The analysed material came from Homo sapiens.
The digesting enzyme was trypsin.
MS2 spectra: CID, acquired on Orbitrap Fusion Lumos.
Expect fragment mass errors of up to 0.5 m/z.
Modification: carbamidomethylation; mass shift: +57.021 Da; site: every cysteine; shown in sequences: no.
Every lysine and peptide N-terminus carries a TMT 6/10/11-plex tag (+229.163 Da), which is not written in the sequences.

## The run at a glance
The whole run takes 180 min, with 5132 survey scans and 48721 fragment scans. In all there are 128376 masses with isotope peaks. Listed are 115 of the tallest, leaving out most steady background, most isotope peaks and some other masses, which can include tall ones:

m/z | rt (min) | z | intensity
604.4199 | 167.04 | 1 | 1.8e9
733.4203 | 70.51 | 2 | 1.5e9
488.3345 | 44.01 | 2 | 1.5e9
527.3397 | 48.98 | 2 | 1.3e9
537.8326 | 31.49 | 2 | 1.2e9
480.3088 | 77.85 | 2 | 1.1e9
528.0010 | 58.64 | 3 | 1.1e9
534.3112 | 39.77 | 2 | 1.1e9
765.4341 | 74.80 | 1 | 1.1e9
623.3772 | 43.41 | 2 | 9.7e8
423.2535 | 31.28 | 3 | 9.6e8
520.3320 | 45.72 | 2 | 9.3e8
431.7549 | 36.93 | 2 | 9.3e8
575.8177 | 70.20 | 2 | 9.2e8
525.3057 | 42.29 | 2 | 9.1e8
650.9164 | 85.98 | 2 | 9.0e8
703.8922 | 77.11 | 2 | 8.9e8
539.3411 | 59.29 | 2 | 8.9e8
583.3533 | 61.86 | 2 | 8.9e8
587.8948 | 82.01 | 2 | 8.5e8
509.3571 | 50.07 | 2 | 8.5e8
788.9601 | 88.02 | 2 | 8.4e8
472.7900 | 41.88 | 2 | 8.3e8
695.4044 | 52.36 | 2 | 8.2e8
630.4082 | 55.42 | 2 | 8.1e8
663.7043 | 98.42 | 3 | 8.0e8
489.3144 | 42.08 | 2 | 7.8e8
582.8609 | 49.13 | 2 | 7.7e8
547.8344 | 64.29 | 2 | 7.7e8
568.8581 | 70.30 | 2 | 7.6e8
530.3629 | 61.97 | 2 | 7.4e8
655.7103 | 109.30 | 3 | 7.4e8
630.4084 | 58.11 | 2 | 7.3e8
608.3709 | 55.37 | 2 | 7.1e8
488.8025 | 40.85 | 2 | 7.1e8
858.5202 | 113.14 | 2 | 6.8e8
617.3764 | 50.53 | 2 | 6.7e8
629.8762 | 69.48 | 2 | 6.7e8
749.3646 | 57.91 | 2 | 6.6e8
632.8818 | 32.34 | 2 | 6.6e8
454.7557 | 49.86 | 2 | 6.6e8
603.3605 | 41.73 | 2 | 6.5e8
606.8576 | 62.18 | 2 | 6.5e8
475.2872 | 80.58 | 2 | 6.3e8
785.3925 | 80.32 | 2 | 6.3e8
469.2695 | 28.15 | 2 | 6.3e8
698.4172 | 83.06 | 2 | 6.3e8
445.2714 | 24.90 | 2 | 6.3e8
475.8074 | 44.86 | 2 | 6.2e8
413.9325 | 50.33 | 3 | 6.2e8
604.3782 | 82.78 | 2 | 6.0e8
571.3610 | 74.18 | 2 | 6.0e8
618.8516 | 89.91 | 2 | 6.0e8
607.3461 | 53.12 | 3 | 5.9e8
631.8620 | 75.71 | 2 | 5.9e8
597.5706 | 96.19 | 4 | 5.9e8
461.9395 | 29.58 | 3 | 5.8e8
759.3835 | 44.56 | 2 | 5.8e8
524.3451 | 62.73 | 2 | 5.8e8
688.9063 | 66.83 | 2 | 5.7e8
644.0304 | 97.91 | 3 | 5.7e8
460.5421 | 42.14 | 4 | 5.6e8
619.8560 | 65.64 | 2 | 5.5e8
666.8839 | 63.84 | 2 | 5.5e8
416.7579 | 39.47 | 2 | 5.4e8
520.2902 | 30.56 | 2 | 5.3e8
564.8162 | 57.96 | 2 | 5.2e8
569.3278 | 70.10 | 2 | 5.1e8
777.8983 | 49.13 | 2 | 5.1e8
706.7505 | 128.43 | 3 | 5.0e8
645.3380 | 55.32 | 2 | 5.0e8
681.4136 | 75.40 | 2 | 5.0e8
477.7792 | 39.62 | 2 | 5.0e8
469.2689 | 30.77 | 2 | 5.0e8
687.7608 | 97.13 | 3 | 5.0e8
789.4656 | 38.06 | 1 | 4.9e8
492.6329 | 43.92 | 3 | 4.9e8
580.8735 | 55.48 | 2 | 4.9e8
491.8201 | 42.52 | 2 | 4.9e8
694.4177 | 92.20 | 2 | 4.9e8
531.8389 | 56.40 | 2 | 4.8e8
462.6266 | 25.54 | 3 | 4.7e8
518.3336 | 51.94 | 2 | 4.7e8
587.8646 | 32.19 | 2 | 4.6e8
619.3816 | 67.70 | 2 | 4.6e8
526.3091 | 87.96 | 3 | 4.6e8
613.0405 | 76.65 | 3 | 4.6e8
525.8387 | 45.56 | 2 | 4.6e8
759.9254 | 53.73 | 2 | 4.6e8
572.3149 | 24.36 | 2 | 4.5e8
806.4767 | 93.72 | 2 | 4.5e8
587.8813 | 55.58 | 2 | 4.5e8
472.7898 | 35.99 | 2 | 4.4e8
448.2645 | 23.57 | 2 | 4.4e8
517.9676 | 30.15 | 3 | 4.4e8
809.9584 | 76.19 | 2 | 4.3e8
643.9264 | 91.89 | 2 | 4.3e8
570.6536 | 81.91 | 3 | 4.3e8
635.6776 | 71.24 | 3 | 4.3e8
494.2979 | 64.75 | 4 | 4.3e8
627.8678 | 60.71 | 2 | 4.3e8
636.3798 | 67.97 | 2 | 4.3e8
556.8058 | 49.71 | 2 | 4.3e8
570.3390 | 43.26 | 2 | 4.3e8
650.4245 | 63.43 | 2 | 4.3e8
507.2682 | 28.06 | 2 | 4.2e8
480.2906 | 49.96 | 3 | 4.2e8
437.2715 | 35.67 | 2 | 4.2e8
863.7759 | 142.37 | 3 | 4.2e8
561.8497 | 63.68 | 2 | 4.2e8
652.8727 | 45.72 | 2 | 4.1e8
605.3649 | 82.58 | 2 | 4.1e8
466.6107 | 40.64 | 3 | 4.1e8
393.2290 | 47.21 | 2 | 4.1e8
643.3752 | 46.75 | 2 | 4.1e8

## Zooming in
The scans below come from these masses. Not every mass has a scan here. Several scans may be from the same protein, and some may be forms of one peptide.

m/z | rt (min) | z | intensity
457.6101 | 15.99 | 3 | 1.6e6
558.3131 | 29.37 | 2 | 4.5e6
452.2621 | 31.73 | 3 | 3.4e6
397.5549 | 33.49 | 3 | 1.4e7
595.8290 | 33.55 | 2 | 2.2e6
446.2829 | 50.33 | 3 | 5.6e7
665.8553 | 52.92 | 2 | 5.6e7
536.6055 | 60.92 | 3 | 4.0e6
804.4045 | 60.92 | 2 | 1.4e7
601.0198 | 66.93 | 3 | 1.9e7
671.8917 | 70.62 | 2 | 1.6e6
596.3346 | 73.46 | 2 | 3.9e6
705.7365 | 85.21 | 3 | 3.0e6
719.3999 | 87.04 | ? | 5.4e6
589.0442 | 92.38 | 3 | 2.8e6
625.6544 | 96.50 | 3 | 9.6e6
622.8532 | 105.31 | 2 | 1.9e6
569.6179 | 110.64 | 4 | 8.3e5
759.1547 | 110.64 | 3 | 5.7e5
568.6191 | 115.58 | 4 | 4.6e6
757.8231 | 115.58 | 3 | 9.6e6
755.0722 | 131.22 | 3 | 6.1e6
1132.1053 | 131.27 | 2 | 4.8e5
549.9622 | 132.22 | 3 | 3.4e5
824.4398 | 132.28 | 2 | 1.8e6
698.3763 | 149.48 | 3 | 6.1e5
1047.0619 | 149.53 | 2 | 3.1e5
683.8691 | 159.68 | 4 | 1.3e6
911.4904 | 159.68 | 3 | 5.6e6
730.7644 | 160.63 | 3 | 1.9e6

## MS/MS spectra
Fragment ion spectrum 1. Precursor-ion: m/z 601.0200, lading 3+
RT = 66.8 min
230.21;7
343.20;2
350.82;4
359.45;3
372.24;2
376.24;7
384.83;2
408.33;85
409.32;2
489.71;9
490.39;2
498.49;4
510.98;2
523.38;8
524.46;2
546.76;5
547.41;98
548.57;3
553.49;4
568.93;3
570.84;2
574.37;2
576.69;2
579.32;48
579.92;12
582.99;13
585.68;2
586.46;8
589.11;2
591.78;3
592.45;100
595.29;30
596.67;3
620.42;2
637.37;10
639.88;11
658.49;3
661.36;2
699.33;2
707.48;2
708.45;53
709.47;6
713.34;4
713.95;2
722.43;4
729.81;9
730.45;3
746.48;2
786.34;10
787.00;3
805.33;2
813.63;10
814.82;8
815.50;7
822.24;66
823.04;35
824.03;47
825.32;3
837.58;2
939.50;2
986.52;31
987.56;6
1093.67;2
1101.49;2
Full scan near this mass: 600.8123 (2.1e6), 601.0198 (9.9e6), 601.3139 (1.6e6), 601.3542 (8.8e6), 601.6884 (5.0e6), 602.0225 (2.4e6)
Possible identities:
1. IKDYDANFK (very strong)
Identified fragments: b5(2+) = 547.41; b3(2+) = 408.33; y4 = 708.45; y6 = 986.52; p-H2O(3+) = 595.29; b6(2+) = 582.99; b7(2+) = 639.88; y3 = 637.37; b4(2+) = 489.71; y8(2+) = 729.81; y2 = 523.38; b3 = 815.50; y1 = 376.24; y4 M+1 = 709.47; y6 M+1 = 987.56; b8(2+) = 713.34; b2(2+) = 350.82; b5 = 1093.67; y7 = 1101.49; b1 = 343.20; y2 M+1 = 524.46

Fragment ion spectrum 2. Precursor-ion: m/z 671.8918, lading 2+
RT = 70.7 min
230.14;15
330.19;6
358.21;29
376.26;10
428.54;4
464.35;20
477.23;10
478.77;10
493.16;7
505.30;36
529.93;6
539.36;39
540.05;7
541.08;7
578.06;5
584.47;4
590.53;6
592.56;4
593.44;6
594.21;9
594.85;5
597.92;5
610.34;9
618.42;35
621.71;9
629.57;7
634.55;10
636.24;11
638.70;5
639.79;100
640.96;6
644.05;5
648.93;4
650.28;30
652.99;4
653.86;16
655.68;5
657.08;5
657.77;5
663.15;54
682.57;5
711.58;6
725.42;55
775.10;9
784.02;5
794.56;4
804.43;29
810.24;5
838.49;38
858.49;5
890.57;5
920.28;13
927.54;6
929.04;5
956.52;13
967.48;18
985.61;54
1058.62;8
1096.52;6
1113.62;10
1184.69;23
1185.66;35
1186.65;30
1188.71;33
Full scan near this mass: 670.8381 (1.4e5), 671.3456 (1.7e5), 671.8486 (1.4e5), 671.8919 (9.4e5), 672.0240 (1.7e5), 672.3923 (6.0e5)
Possible identities:
1. QFLGEYK (strong)
Identified fragments: y4 = 725.42; y6 = 985.61; p-H2O(2+) = 663.15; y2 = 539.36; y5 = 838.49; b2 = 505.30; b3 = 618.42; b5 = 804.43; b1 = 358.21; b6 = 967.48; a2 = 477.23; y1 = 376.26; a3 = 590.53; a1 = 330.19

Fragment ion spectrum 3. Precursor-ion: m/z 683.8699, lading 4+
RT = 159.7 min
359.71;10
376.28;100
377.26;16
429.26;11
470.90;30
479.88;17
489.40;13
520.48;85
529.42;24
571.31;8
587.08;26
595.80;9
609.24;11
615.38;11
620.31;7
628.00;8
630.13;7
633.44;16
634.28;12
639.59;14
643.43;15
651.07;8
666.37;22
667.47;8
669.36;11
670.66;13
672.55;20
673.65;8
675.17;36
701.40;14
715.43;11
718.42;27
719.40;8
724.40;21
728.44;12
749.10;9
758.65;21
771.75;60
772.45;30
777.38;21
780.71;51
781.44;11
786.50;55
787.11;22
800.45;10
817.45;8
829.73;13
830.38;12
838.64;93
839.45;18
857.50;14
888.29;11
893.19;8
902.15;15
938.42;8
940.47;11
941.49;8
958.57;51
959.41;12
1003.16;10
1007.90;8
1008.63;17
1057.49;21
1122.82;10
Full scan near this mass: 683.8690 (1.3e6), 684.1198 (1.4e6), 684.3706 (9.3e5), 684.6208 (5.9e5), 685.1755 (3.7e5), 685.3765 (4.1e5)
Possible identities:
1. EQQIETVCETIQNLVDNIK (very strong)
Identified fragments: y1 = 376.28; y12(2+) = 838.64; b11-H2O(2+) = 771.75; b6 or b14(2+) = 958.57; b11(2+) = 780.71; y4 = 718.42; b7 = 1057.49; y11(2+) = 758.65; b10(2+) = 724.40; y1 M+1 = 377.26; y9(2+) = 643.43; b13(2+) = 902.15; y4-NH3 = 701.40; b5 = 857.50; y2 = 489.40; b4 = 728.44; b6-H2O = 940.47; b3 = 615.38; y13(2+) = 888.29; b17(2+) = 1122.82; y15(2+) = 1003.16; y5-NH3 = 800.45; b6-H2O M+1 = 941.49; y14(2+) = 938.42; y4 M+1 = 719.40; y5 = 817.45

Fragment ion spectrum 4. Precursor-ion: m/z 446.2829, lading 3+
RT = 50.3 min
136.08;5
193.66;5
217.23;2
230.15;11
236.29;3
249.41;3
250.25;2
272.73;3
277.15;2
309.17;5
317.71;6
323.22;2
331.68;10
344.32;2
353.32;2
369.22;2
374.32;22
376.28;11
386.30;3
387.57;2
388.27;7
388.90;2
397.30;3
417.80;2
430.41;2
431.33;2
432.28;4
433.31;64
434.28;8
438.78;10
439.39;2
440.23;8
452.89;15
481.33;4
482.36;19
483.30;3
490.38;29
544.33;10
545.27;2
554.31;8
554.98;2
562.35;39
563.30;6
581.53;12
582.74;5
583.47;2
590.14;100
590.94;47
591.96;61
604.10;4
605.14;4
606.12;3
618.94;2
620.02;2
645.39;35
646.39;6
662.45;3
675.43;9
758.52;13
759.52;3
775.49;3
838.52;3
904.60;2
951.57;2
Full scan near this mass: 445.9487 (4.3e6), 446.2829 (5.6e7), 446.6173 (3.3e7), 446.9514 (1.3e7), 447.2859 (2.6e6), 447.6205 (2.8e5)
Possible identities:
1. RIYLEGK (very strong)
Identified fragments: y2 = 433.31; y3 = 562.35; b3-NH3 = 645.39; b2-NH3 = 482.36; b5(2+) = 452.89; b4-NH3 = 758.52; y1 = 376.28; b3(2+) = 331.68; y3-H2O = 544.33; y4 = 675.43; p-H2O(3+) = 440.23; y2 M+1 = 434.28; b4(2+) = 388.27; y3 M+1 = 563.30; b3-NH3 M+1 = 646.39; b1(2+) = 193.66; Imm-Y = 136.08; b3 = 662.45; b4 = 775.49; y5 = 838.52; b4-NH3 M+1 = 759.52; b1 = 386.30; b2-NH3 M+1 = 483.30; b5 = 904.60; y3-H2O M+1 = 545.27; y6 = 951.57

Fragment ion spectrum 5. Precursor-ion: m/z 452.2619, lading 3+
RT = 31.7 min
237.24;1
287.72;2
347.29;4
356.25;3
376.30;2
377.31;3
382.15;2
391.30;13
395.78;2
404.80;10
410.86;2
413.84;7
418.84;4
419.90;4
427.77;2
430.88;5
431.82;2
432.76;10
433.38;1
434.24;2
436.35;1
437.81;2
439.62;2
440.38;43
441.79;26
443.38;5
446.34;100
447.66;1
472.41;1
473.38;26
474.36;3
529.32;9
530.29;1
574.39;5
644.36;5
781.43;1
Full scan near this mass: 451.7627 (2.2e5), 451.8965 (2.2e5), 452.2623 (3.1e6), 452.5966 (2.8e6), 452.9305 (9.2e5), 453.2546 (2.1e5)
Possible identities:
1. VDEAHTPK (strong)
Identified fragments: p-H2O(3+) = 446.34; b6(2+) = 441.79; y2 = 473.38; b5(2+) = 391.30; b6-H2O(2+) = 432.76; y3 = 574.39; b4 = 644.36; y4-H2O(2+) = 347.29; y2 M+1 = 474.36; y4(2+) = 356.25; y1 = 376.30; b5 = 781.43

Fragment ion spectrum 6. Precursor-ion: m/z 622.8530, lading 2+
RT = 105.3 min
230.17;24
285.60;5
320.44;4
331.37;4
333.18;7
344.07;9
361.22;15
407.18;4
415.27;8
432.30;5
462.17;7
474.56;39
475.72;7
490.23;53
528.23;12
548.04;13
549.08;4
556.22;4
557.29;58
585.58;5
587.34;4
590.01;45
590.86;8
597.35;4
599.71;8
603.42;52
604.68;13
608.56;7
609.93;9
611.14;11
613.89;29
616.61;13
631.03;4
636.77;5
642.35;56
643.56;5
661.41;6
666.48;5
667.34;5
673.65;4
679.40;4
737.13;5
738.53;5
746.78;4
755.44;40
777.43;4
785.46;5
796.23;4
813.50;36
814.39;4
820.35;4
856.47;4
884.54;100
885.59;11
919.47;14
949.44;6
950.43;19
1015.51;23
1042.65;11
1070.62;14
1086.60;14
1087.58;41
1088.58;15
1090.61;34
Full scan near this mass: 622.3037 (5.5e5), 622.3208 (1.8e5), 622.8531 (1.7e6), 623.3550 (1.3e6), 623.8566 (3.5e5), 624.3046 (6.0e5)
Possible identities:
1. MEIPIAWR (very strong)
Identified fragments: y7 = 884.54; y5 = 642.35; b2 = 490.23; b3 = 603.42; y6 = 755.44; b5 = 813.50; p-H2O(2+) = 613.89; y2 or b1 = 361.22; b7 = 1070.62; y4-NH3 = 528.23; a7 = 1042.65; y7 M+1 = 885.59; y3-NH3 = 415.27; a1 = 333.18; a5 = 785.46; y3 = 432.30; y6-NH3 = 738.53; b5 M+1 = 814.39

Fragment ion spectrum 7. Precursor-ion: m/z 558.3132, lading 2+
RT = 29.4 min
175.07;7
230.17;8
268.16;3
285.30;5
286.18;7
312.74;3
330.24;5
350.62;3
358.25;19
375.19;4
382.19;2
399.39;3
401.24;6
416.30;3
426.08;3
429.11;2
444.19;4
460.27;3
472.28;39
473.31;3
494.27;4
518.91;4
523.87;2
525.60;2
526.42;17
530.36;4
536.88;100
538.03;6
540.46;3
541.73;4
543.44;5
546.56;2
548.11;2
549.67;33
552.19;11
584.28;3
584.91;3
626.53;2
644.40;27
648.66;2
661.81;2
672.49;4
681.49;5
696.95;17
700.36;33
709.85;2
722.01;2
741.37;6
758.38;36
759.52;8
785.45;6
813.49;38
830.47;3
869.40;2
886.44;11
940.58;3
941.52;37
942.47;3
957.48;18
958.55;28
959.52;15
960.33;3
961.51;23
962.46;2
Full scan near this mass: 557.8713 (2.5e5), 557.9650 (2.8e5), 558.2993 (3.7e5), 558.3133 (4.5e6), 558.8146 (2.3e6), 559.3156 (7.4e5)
Possible identities:
1. QNPMIQR (strong)
Identified fragments: b2 = 472.28; b5 = 813.49; b6 = 941.52; y6 = 758.38; b4 = 700.36; p-H2O(2+) = 549.67; y5 = 644.40; b1 = 358.25; b3-NH3 = 552.19; y6 M+1 = 759.52; y1 = 175.07; y2-NH3 = 286.18; y6-NH3 = 741.37; a5 = 785.45; a1 = 330.24; a2 = 444.19; y4-NH3 = 530.36; b2 M+1 = 473.31; b6 M+1 = 942.47; y3 = 416.30

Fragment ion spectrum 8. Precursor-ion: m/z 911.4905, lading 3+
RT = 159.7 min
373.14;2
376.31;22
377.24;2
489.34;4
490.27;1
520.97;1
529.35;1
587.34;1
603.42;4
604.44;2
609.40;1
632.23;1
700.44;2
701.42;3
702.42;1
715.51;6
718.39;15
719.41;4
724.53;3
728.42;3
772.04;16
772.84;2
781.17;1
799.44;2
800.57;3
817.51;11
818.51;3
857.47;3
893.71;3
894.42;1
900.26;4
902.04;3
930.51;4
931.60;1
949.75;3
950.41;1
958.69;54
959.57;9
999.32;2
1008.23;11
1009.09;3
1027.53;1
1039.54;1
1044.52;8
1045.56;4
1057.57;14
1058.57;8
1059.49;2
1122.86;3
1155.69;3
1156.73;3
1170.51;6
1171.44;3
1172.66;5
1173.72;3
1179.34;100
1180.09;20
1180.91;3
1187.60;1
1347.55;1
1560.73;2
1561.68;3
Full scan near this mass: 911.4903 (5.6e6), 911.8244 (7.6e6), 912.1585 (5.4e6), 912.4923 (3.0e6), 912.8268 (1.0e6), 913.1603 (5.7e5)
Same neutral mass as scan 3, in a different charge state and at about the same time. Shared peaks include scan 3's b5, b7, b10(2+), b13(2+), y1, y2, y4 and y5.
Possible identities:
1. EQQIETVCETIQNLVDNIK (very strong)
Identified fragments: b18(2+) = 1179.34; b14(2+) = 958.69; y1 = 376.31; b11-H2O(2+) = 772.04; y4 = 718.39; b7 = 1057.57; y5 = 817.51; b15(2+) = 1008.23; b7 M+1 = 1058.57; y7 = 1044.52; b10-H2O(2+) = 715.51; y8 = 1172.66; y2 = 489.34; y3 = 603.42; y4 M+1 = 719.41; y7 M+1 = 1045.56; b13(2+) = 902.04; y5 M+1 = 818.51; b5 = 857.47; y8-NH3 = 1155.69; y8 M+1 = 1173.72; b11 M+1 = 1561.68; b4 = 728.42; y4-NH3 = 701.42; b10(2+) = 724.53; b11 = 1560.73; y1 M+1 = 377.24; y3 M+1 = 604.44; y4-NH3 M+1 = 702.42; y2 M+1 = 490.27

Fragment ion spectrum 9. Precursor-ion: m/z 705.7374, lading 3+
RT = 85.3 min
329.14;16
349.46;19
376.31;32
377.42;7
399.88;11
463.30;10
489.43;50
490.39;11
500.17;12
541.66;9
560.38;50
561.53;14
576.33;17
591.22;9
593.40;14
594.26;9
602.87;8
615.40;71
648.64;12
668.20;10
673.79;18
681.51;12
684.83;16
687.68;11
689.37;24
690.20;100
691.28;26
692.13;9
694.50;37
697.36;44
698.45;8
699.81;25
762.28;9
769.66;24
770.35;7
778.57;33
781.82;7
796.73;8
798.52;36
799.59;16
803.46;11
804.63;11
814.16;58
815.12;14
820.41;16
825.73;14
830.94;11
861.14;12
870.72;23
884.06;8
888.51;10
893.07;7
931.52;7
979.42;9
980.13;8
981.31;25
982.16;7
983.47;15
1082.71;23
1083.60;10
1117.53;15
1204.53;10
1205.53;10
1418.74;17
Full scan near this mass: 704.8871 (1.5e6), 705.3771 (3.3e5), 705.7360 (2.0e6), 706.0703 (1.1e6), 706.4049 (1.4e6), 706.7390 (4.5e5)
Possible identities:
1. FAQINQGESITHALK (very strong)
Identified fragments: b13(2+) = 814.16; y2 = 489.43; y3 = 560.38; y4 = 697.36; y5 = 798.52; b12(2+) = 778.57; y1 = 376.31; p-H2O(3+) = 699.81; b4 = 689.37; b14(2+) = 870.72; y4(2+) = 349.46; b11 = 1418.74; b3 = 576.33; y5 M+1 = 799.59; b8 = 1117.53; y3 M+1 = 561.53; y7(2+) = 500.17; b5 = 803.46; y5(2+) = 399.88; y2 M+1 = 490.39; b9 = 1204.53; b9(2+) = 602.87; y4 M+1 = 698.45; y12(2+) = 770.35; b6 = 931.52; y1 M+1 = 377.42

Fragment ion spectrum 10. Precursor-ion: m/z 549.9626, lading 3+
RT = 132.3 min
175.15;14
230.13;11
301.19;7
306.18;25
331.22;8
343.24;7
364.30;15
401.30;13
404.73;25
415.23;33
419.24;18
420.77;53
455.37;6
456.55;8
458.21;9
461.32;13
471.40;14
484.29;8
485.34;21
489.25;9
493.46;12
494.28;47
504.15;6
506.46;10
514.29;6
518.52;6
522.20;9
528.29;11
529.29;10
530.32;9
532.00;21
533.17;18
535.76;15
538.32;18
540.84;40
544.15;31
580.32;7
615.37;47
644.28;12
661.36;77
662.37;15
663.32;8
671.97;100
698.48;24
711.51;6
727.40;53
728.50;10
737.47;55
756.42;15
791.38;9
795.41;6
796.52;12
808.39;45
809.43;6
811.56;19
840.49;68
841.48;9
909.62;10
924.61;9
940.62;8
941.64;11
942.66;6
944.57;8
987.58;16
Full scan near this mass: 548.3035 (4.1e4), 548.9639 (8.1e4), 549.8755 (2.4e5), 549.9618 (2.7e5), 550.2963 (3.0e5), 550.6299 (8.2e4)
Possible identities:
1. DLPGDLFNQLMR (very strong)
Identified fragments: b10(2+) = 671.97; y5 = 661.36; b6 = 840.49; b11(2+) = 737.47; b6(2+) = 420.77; b5 = 727.40; b7(2+) = 494.28; b9(2+) = 615.37; y6 = 808.39; p-H2O(3+) = 544.15; y6(2+) = 404.73; y2 = 306.18; b7-H2O(2+) = 485.34; y3 = 419.24; y9-H2O(2+) or b3-NH3 = 538.32; b7 = 987.58; y5 M+1 = 662.37; y1 = 175.15; y7(2+) = 461.32; b5 M+1 = 728.50; y6-NH3 = 791.38; b6 M+1 = 841.48; b2 = 458.21; y5(2+) = 331.22; y6 M+1 = 809.43

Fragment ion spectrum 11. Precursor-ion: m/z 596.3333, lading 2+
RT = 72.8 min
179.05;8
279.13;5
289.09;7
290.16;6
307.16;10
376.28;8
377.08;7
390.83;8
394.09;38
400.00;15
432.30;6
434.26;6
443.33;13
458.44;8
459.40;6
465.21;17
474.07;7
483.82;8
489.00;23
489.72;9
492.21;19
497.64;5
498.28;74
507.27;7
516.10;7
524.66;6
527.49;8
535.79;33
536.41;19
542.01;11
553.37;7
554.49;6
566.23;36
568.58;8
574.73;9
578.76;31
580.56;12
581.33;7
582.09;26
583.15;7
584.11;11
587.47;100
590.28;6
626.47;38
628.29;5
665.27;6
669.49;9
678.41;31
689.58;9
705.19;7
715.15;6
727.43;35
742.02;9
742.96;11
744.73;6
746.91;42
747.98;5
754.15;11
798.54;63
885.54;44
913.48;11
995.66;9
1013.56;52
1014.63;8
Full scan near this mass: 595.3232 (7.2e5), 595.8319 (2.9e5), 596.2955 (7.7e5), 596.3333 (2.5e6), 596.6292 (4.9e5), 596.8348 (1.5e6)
Possible identities:
1. ALLVTASQC (very strong)
Identified fragments: p-H2O(2+) = 587.47; b6 = 798.54; b8 = 1013.56; b7 = 885.54; y3 = 394.09; b4 = 626.47; y5 = 566.23; b5 = 727.43; y4 = 465.21; y2 = 307.16; b8-H2O = 995.66; b3 = 527.49; y1 = 179.05; b8 M+1 = 1014.63; y2-H2O = 289.09; y6 = 665.27

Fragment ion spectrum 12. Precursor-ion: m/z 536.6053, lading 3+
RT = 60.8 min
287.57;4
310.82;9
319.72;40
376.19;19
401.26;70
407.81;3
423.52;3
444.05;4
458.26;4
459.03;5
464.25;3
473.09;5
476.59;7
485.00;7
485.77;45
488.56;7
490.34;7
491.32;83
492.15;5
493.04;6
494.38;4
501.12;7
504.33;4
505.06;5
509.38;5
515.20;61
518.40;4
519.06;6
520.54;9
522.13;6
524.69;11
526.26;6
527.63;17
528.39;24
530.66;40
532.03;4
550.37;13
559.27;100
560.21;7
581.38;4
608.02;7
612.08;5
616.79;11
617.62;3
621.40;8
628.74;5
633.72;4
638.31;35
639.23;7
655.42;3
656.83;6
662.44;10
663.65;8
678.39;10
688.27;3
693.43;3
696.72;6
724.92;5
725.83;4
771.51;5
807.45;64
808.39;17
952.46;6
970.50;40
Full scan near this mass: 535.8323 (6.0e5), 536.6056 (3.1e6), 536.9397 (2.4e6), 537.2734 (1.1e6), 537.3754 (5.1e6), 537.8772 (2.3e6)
Possible identities:
1. IDYGEYM[Oxidation]DK (very strong)
Identified fragments: b7(2+) = 559.27; y2 = 491.32; y4(2+) = 401.26; b5 = 807.45; b6(2+) = 485.77; p-H2O(3+) = 530.66; y3(2+) = 319.72; b6 = 970.50; y3 = 638.31; y1 = 376.19; b5 M+1 = 808.39; b7-H2O(2+) = 550.37; b8(2+) = 616.79; b4 = 678.39; b3 = 621.40; y3 M+1 = 639.23; b6-H2O = 952.46; y2 M+1 = 492.15; y6(2+) = 494.38; b2 = 458.26

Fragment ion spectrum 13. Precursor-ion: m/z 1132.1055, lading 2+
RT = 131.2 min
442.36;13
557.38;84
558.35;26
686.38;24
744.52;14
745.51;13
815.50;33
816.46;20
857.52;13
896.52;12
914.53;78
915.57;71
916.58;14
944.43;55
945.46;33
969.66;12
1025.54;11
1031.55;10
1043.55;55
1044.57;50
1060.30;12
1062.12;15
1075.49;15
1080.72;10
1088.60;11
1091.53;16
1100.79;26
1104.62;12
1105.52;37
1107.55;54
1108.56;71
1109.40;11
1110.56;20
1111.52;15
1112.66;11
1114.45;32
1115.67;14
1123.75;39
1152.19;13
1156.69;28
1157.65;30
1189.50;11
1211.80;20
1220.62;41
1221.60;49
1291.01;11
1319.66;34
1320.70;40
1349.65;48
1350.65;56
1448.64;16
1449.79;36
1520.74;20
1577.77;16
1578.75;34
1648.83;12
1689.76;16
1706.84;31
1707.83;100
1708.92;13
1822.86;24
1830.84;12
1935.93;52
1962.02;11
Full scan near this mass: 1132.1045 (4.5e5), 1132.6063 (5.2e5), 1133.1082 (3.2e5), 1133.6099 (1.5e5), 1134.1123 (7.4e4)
Possible identities:
1. VLDEEEYIEGLQTVIQR (very strong)
Identified fragments: b3 = 557.38; y8 = 914.53; y9 = 1043.55; b6 = 944.43; b7 = 1107.55; b9 = 1349.65; b8 = 1220.62; y11 = 1319.66; b6 M+1 = 945.46; b5 = 815.50; y14 = 1706.84; y10 = 1156.69; b3 M+1 = 558.35; b4 = 686.38; b5 M+1 = 816.46; y13 = 1577.77; y12 = 1448.64; y14-NH3 = 1689.76; y6 = 744.52; y7 = 857.52; b2 = 442.36; y8-H2O = 896.52; b14-NH3 = 1830.84; y9-H2O = 1025.54

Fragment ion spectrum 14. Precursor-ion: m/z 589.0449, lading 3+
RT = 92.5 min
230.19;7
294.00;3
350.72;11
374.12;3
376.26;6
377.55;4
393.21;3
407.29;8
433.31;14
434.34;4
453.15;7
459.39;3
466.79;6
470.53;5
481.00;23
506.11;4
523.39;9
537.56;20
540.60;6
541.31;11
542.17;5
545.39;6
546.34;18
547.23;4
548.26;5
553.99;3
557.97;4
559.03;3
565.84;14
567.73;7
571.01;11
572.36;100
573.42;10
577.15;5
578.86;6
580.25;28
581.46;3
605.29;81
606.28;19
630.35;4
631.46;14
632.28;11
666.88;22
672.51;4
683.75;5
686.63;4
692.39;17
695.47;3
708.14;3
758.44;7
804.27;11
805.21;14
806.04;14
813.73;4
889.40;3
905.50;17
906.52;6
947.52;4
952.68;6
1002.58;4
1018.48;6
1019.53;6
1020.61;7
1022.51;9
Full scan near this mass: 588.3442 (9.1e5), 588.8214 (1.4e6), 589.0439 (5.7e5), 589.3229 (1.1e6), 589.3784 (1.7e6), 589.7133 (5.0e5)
Possible identities:
1. KLLFLGSDGK (very strong)
Identified fragments: b4(2+) = 481.00; b8(2+) = 666.88; b5(2+) = 537.56; y5 = 692.39; y2 = 433.31; b6(2+) = 565.84; b2(2+) = 350.72; b3(2+) = 407.29; y1 = 376.26; y7 = 952.68; y3 = 548.26; a2 = 672.51; y2 M+1 = 434.34; b3 = 813.73; b9(2+) = 695.47

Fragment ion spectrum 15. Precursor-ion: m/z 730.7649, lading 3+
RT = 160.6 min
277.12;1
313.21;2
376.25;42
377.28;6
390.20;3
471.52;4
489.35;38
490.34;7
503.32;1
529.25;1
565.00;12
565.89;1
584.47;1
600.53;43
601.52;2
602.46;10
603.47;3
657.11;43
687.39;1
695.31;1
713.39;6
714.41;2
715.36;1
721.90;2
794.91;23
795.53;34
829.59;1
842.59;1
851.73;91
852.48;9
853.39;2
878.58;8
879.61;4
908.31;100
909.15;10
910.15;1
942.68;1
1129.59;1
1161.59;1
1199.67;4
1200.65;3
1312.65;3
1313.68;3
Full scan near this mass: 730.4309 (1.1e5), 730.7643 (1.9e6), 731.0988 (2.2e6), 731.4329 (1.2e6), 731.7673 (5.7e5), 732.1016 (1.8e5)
Possible identities:
1. TAEALNLDAALFELIK (very strong)
Identified fragments: b15(2+) = 908.31; b14(2+) = 851.73; b10(2+) = 600.53; b11(2+) = 657.11; y1 = 376.25; y2 = 489.35; b13(2+) or y12(2+) = 794.91; b9(2+) = 565.00; y3 = 602.46; y5 = 878.58; y2 M+1 = 490.34; y4-H2O = 713.39; y1 M+1 = 377.28; b10 = 1199.67; y5 M+1 = 879.61; b11 = 1312.65; b11 M+1 = 1313.68; b10 M+1 = 1200.65; y3 M+1 = 603.47; y4-H2O M+1 = 714.41

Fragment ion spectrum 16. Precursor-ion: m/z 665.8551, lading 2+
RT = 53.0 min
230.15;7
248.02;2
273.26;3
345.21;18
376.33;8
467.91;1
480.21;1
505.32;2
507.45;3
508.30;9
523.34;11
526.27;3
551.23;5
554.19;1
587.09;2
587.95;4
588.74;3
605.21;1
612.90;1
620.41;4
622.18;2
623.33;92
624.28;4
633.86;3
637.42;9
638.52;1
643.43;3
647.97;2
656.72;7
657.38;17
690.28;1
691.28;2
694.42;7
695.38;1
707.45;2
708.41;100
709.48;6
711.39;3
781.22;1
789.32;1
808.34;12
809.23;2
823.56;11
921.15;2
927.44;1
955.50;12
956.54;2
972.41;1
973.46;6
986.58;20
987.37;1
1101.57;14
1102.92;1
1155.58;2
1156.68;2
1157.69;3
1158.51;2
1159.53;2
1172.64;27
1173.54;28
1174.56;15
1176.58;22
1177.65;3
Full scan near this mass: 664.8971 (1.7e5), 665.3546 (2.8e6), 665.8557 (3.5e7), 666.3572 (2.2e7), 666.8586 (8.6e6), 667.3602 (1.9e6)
Compared with scan 1, the neutral mass is about 470.34 Da lighter. Shared peaks include scan 1's y1, y2, y3, y4 and y6. Moved by the same mass: that scan's b3 to 345.21 (b1 here), b5 to 623.33 (b3 here).
Possible identities:
1. DYDANFK (very strong)
Identified fragments: y4 = 708.41; b3 = 623.33; y6 = 986.58; b1 = 345.21; b5 = 808.34; b6 = 955.50; y5 = 823.56; y2 = 523.34; y3 = 637.42; b2 = 508.30; y1 = 376.33; b4 = 694.42; y4 M+1 = 709.48; b3 M+1 = 624.28; y3-NH3 = 620.41; b6 M+1 = 956.54; b5 M+1 = 809.23; y3 M+1 = 638.52; b4 M+1 = 695.38

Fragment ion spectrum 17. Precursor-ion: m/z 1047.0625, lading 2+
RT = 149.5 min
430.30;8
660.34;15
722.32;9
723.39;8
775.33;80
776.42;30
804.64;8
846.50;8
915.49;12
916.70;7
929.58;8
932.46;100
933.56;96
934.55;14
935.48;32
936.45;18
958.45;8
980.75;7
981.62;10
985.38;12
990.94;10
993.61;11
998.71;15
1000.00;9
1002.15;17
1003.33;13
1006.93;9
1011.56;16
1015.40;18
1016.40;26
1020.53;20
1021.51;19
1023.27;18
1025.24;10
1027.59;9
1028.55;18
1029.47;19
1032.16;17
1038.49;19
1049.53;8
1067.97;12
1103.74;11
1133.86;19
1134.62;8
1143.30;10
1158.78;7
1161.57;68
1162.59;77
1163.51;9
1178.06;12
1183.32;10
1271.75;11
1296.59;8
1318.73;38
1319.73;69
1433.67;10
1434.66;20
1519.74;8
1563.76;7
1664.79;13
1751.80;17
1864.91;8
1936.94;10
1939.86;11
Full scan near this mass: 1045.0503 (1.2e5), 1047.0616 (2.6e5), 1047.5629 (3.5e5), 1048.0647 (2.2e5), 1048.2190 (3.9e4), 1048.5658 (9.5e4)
Possible identities:
1. LSTEDCLIPLFSEALR (strong)
Identified fragments: y8 = 932.46; b5 = 775.33; b8 = 1161.57; y11 = 1318.73; b6 = 935.48; b5 M+1 = 776.42; a7 = 1020.53; b6 M+1 = 936.45; y9-NH3 = 1028.55; b4 = 660.34; y8-NH3 = 915.49; y12 = 1433.67; y6 = 722.32; y9-H2O = 1027.59; b2 = 430.30; y10 = 1158.78

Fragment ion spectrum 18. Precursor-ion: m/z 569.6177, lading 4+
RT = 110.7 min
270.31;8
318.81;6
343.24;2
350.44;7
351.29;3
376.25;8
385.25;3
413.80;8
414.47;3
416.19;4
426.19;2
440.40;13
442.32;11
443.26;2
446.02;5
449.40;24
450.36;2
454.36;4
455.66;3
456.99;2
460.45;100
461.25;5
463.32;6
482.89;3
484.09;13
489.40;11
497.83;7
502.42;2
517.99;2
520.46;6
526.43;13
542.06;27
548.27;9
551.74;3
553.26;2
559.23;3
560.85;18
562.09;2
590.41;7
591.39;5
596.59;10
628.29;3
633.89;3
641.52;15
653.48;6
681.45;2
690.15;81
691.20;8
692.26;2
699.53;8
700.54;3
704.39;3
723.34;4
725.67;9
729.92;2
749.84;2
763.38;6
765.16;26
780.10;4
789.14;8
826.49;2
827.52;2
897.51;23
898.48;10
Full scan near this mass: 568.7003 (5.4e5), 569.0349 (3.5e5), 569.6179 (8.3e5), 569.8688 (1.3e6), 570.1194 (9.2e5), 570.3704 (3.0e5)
Possible identities:
1. IVPPW[Trp->Kynurenin]APPKQPILK (strong)
Identified fragments: y8(3+) = 460.45; y8(2+) = 690.15; b6(2+) = 449.40; b6 = 897.51; y7(2+) = 641.52; y9(3+) = 484.09; y2 = 489.40; b2 = 442.32; b6 M+1 = 898.48; y9(2+) = 725.67; y1 = 376.25; b3(2+) = 270.31; y4 = 699.53; b10(2+) = 789.14; b7(2+) = 497.83; y4 M+1 = 700.54; b2 M+1 = 443.26; y5 = 827.52; b1 = 343.24; b5 = 826.49

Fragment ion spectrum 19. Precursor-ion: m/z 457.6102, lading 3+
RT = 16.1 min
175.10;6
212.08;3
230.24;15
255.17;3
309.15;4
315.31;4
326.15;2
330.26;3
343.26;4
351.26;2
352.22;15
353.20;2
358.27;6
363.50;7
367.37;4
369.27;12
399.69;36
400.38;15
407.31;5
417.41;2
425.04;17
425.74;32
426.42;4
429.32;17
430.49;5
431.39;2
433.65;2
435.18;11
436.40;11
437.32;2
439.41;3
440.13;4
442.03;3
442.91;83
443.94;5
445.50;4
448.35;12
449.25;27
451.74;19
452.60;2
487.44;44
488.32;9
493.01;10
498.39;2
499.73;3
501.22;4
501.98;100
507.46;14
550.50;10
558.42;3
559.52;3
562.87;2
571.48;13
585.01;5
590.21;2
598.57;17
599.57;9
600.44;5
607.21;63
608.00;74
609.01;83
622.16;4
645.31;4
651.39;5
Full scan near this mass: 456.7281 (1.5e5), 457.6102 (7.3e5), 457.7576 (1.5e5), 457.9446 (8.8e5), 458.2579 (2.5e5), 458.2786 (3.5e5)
Possible identities:
1. QEASKPPR (very strong)
Identified fragments: b5(2+) = 501.98; y6(2+) = 442.91; b2 = 487.44; p-H2O(3+) = 451.74; y3-NH3 = 352.22; y7(2+) = 507.46; y3 = 369.27; b6(2+) = 550.50; b5-H2O(2+) = 493.01; b2 M+1 = 488.32; b1 = 358.27; y1 = 175.10; b4 = 645.31; b3 = 558.42; a1 = 330.26; y3-NH3 M+1 = 353.20

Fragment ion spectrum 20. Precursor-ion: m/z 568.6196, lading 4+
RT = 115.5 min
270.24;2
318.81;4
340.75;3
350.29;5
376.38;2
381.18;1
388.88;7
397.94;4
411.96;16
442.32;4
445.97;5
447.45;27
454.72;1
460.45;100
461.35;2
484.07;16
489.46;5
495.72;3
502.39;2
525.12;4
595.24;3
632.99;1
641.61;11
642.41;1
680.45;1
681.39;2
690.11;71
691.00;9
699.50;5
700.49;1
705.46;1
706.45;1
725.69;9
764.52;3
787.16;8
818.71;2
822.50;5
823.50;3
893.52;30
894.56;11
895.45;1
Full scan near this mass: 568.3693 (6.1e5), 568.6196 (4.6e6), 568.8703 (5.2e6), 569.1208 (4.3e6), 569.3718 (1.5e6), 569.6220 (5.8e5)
Compared with scan 18, this peptide measures about 3.99 Da lighter. The peaks in common include that scan's y1, y2, y4, y7(2+), y8(2+), y8(3+), y9(2+) and y9(3+). Moved by the same mass, divided by the ion's charge: scan 18's b5 to 822.50, b6 to 893.52, b6(2+) to 447.45, b7(2+) to 495.72, b10(2+) to 787.16.
Possible identities:
1. IVPPWAPPKQPILK (very strong)
Identified fragments: y8(3+) = 460.45; y8(2+) = 690.11; b6 = 893.52; b6(2+) = 447.45; b5(2+) = 411.96; y9(3+) = 484.07; b6 M+1 = 894.56; y7(2+) = 641.61; y9(2+) = 725.69; b10(2+) = 787.16; y2 = 489.46; y4 = 699.50; y4(2+) = 350.29; b5 = 822.50; b2 = 442.32; b7(2+) = 495.72; b5 M+1 = 823.50; y1 = 376.38; y4 M+1 = 700.49

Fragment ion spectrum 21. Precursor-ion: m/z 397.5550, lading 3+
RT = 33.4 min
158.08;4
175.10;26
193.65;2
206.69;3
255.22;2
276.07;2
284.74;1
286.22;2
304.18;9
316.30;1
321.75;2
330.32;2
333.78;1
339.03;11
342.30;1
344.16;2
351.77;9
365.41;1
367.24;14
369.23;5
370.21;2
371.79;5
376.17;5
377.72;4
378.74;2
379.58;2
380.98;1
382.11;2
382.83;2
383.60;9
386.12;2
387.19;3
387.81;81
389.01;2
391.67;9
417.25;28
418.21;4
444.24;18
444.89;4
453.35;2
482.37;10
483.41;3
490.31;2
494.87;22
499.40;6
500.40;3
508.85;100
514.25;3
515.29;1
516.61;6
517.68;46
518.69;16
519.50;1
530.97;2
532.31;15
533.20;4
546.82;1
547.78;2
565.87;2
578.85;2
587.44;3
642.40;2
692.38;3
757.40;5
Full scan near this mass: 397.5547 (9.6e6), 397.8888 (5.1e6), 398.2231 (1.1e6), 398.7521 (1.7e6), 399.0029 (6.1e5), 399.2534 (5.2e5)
Possible identities:
1. RLCDLER (very strong)
Identified fragments: b6(2+) = 508.85; b4(2+) = 387.81; y3 = 417.25; y1 = 175.10; b5(2+) = 444.24; y4 = 532.31; b2-NH3 = 482.37; y2 = 304.18; p-H2O(3+) = 391.67; b2 = 499.40; b4-NH3 = 757.40; y1-NH3 = 158.08; y4 M+1 = 533.20; y3 M+1 = 418.21; y5 = 692.38; y4-H2O = 514.25; b2-NH3 M+1 = 483.41; b1(2+) = 193.65; b3-NH3 = 642.40; y2-H2O = 286.22

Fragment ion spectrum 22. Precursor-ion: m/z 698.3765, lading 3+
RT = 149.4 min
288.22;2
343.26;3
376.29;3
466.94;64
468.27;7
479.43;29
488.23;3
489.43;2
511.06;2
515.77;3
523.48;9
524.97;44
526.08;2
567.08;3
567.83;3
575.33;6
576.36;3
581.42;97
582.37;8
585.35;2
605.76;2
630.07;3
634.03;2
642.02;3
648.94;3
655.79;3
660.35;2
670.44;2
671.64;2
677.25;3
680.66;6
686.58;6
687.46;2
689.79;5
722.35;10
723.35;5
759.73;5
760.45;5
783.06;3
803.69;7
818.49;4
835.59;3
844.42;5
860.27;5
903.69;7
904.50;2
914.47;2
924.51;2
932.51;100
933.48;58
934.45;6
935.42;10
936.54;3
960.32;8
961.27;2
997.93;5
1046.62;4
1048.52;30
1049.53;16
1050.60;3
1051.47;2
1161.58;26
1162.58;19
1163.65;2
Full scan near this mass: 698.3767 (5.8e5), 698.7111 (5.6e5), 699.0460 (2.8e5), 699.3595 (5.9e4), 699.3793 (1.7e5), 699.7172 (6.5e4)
Same neutral mass as scan 17, in a different charge state and at about the same time. Shared peaks include that scan's b4, b6, b8, y6 and y8.
Possible identities:
1. LSTEDCLIPLFSEALR (very strong)
Identified fragments: y8 = 932.51; b8(2+) = 581.42; y8(2+) = 466.94; y8 M+1 = 933.48; b7(2+) = 524.97; b7 = 1048.52; b8 = 1161.58; b8 M+1 = 1162.58; b7 M+1 = 1049.53; b6 = 935.42; y6 = 722.35; y9(2+) = 523.48; b15(2+) = 960.32; y5 = 575.33; y6 M+1 = 723.35; y4 = 488.23; b6 M+1 = 936.54; y7 = 835.59; b1 = 343.26; y5 M+1 = 576.36; b4 = 660.35; y8-H2O = 914.47; y2 = 288.22

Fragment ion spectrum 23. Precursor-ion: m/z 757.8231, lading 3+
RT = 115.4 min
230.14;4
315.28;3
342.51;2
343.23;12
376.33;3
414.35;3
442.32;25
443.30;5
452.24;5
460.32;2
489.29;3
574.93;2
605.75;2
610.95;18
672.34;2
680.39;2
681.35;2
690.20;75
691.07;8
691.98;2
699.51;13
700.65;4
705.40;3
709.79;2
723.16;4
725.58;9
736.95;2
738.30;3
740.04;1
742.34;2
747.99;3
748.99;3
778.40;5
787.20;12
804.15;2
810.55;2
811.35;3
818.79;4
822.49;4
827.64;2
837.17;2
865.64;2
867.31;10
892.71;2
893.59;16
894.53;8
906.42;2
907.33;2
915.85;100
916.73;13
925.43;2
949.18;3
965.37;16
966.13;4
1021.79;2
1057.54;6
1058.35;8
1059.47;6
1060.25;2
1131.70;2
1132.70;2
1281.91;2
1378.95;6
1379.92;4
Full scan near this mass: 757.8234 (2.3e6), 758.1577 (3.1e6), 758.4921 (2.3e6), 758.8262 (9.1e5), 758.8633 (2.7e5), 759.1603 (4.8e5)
The same neutral mass as scan 20, at another charge and at about the same time. Recurring here: that scan's b5, b6, b10(2+), y1, y2, y4, y8(2+) and y9(2+).
Possible identities:
1. IVPPWAPPKQPILK (very strong)
Identified fragments: y12(2+) = 915.85; y8(2+) = 690.20; b2 = 442.32; y12(3+) = 610.95; b6 = 893.59; y13(2+) = 965.37; y4 = 699.51; b1 = 343.23; b10(2+) = 787.20; y11(2+) = 867.31; y9(2+) = 725.58; b6 M+1 = 894.53; y8 = 1378.95; b2 M+1 = 443.30; y10(2+) = 818.79; y4 M+1 = 700.65; b5 = 822.49; y8 M+1 = 1379.92; b9(2+) = 723.16; a1 = 315.28; y2 = 489.29; y1 = 376.33; y5 = 827.64; y7 = 1281.91

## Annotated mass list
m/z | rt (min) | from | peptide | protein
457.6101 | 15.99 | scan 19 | QEASKPPR | MISP
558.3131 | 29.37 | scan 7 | QNPMIQR | POLR3F
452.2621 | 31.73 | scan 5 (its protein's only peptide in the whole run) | VDEAHTPK | KSR2 (rests on one peptide)
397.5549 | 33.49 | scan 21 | RLCDLER | MISP
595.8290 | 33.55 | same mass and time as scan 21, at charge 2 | RLCDLER | MISP
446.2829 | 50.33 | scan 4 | RIYLEGK | SSBP1
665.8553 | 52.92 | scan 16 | DYDANFK | MRPL45
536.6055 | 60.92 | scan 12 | IDYGEYM[Oxidation]DK | SSBP1
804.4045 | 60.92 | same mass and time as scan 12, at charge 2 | IDYGEYM[Oxidation]DK | SSBP1
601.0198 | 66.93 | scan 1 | IKDYDANFK | MRPL45
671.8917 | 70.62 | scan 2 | QFLGEYK | SMG1
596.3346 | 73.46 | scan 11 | ALLVTASQC | CAP1
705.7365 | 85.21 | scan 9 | FAQINQGESITHALK | CAP1
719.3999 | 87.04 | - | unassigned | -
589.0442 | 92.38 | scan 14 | KLLFLGSDGK | SMG1
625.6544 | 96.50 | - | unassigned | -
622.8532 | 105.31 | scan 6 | MEIPIAWR | SMG1
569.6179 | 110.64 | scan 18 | IVPPW[Trp->Kynurenin]APPKQPILK | MRPL45
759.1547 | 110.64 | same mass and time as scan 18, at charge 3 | IVPPW[Trp->Kynurenin]APPKQPILK | MRPL45
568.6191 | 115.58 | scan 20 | IVPPWAPPKQPILK | MRPL45
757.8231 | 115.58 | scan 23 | IVPPWAPPKQPILK | MRPL45
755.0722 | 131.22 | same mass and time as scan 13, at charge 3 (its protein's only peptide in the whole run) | VLDEEEYIEGLQTVIQR | ESS2 (rests on one peptide)
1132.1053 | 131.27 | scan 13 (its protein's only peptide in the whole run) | VLDEEEYIEGLQTVIQR | ESS2 (rests on one peptide)
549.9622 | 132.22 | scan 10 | DLPGDLFNQLMR | TRAPPC13
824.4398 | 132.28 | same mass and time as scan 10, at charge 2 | DLPGDLFNQLMR | TRAPPC13
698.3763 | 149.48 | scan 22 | LSTEDCLIPLFSEALR | SMG1
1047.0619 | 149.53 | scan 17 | LSTEDCLIPLFSEALR | SMG1
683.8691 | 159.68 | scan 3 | EQQIETVCETIQNLVDNIK | SMG1
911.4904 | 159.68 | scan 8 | EQQIETVCETIQNLVDNIK | SMG1
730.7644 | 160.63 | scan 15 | TAEALNLDAALFELIK | SMG1

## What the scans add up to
- Scans 1, 16, 18, 20 and 23: 3 peptides of Large ribosomal subunit protein mL45 (MRPL45, Q9BRJ2). These scans cover residues 125-133 and 265-278 of its 306 residues.
- Scans 2, 3, 6, 8, 14, 15, 17 and 22: 6 peptides of Serine/threonine-protein kinase SMG1 (SMG1, Q96Q15). These scans cover residues 1368-1383, 2139-2148, 2985-2992, 3316-3331, 3394-3412 and 3454-3460 of its 3661 residues.
- Scans 4 and 12: 2 peptides of Single-stranded DNA-binding protein, mitochondrial (SSBP1, Q04837). These scans cover residues 107-122 of its 148 residues.
- Scans 9 and 11: 2 peptides of Adenylyl cyclase-associated protein 1 (CAP1, Q01518). These scans cover residues 85-93 and 258-272 of its 475 residues.
- Scans 19 and 21: 2 peptides of Mitotic interactor and substrate of PLK1 (MISP, Q8IVT2). These scans cover residues 135-141 and 482-489 of its 679 residues.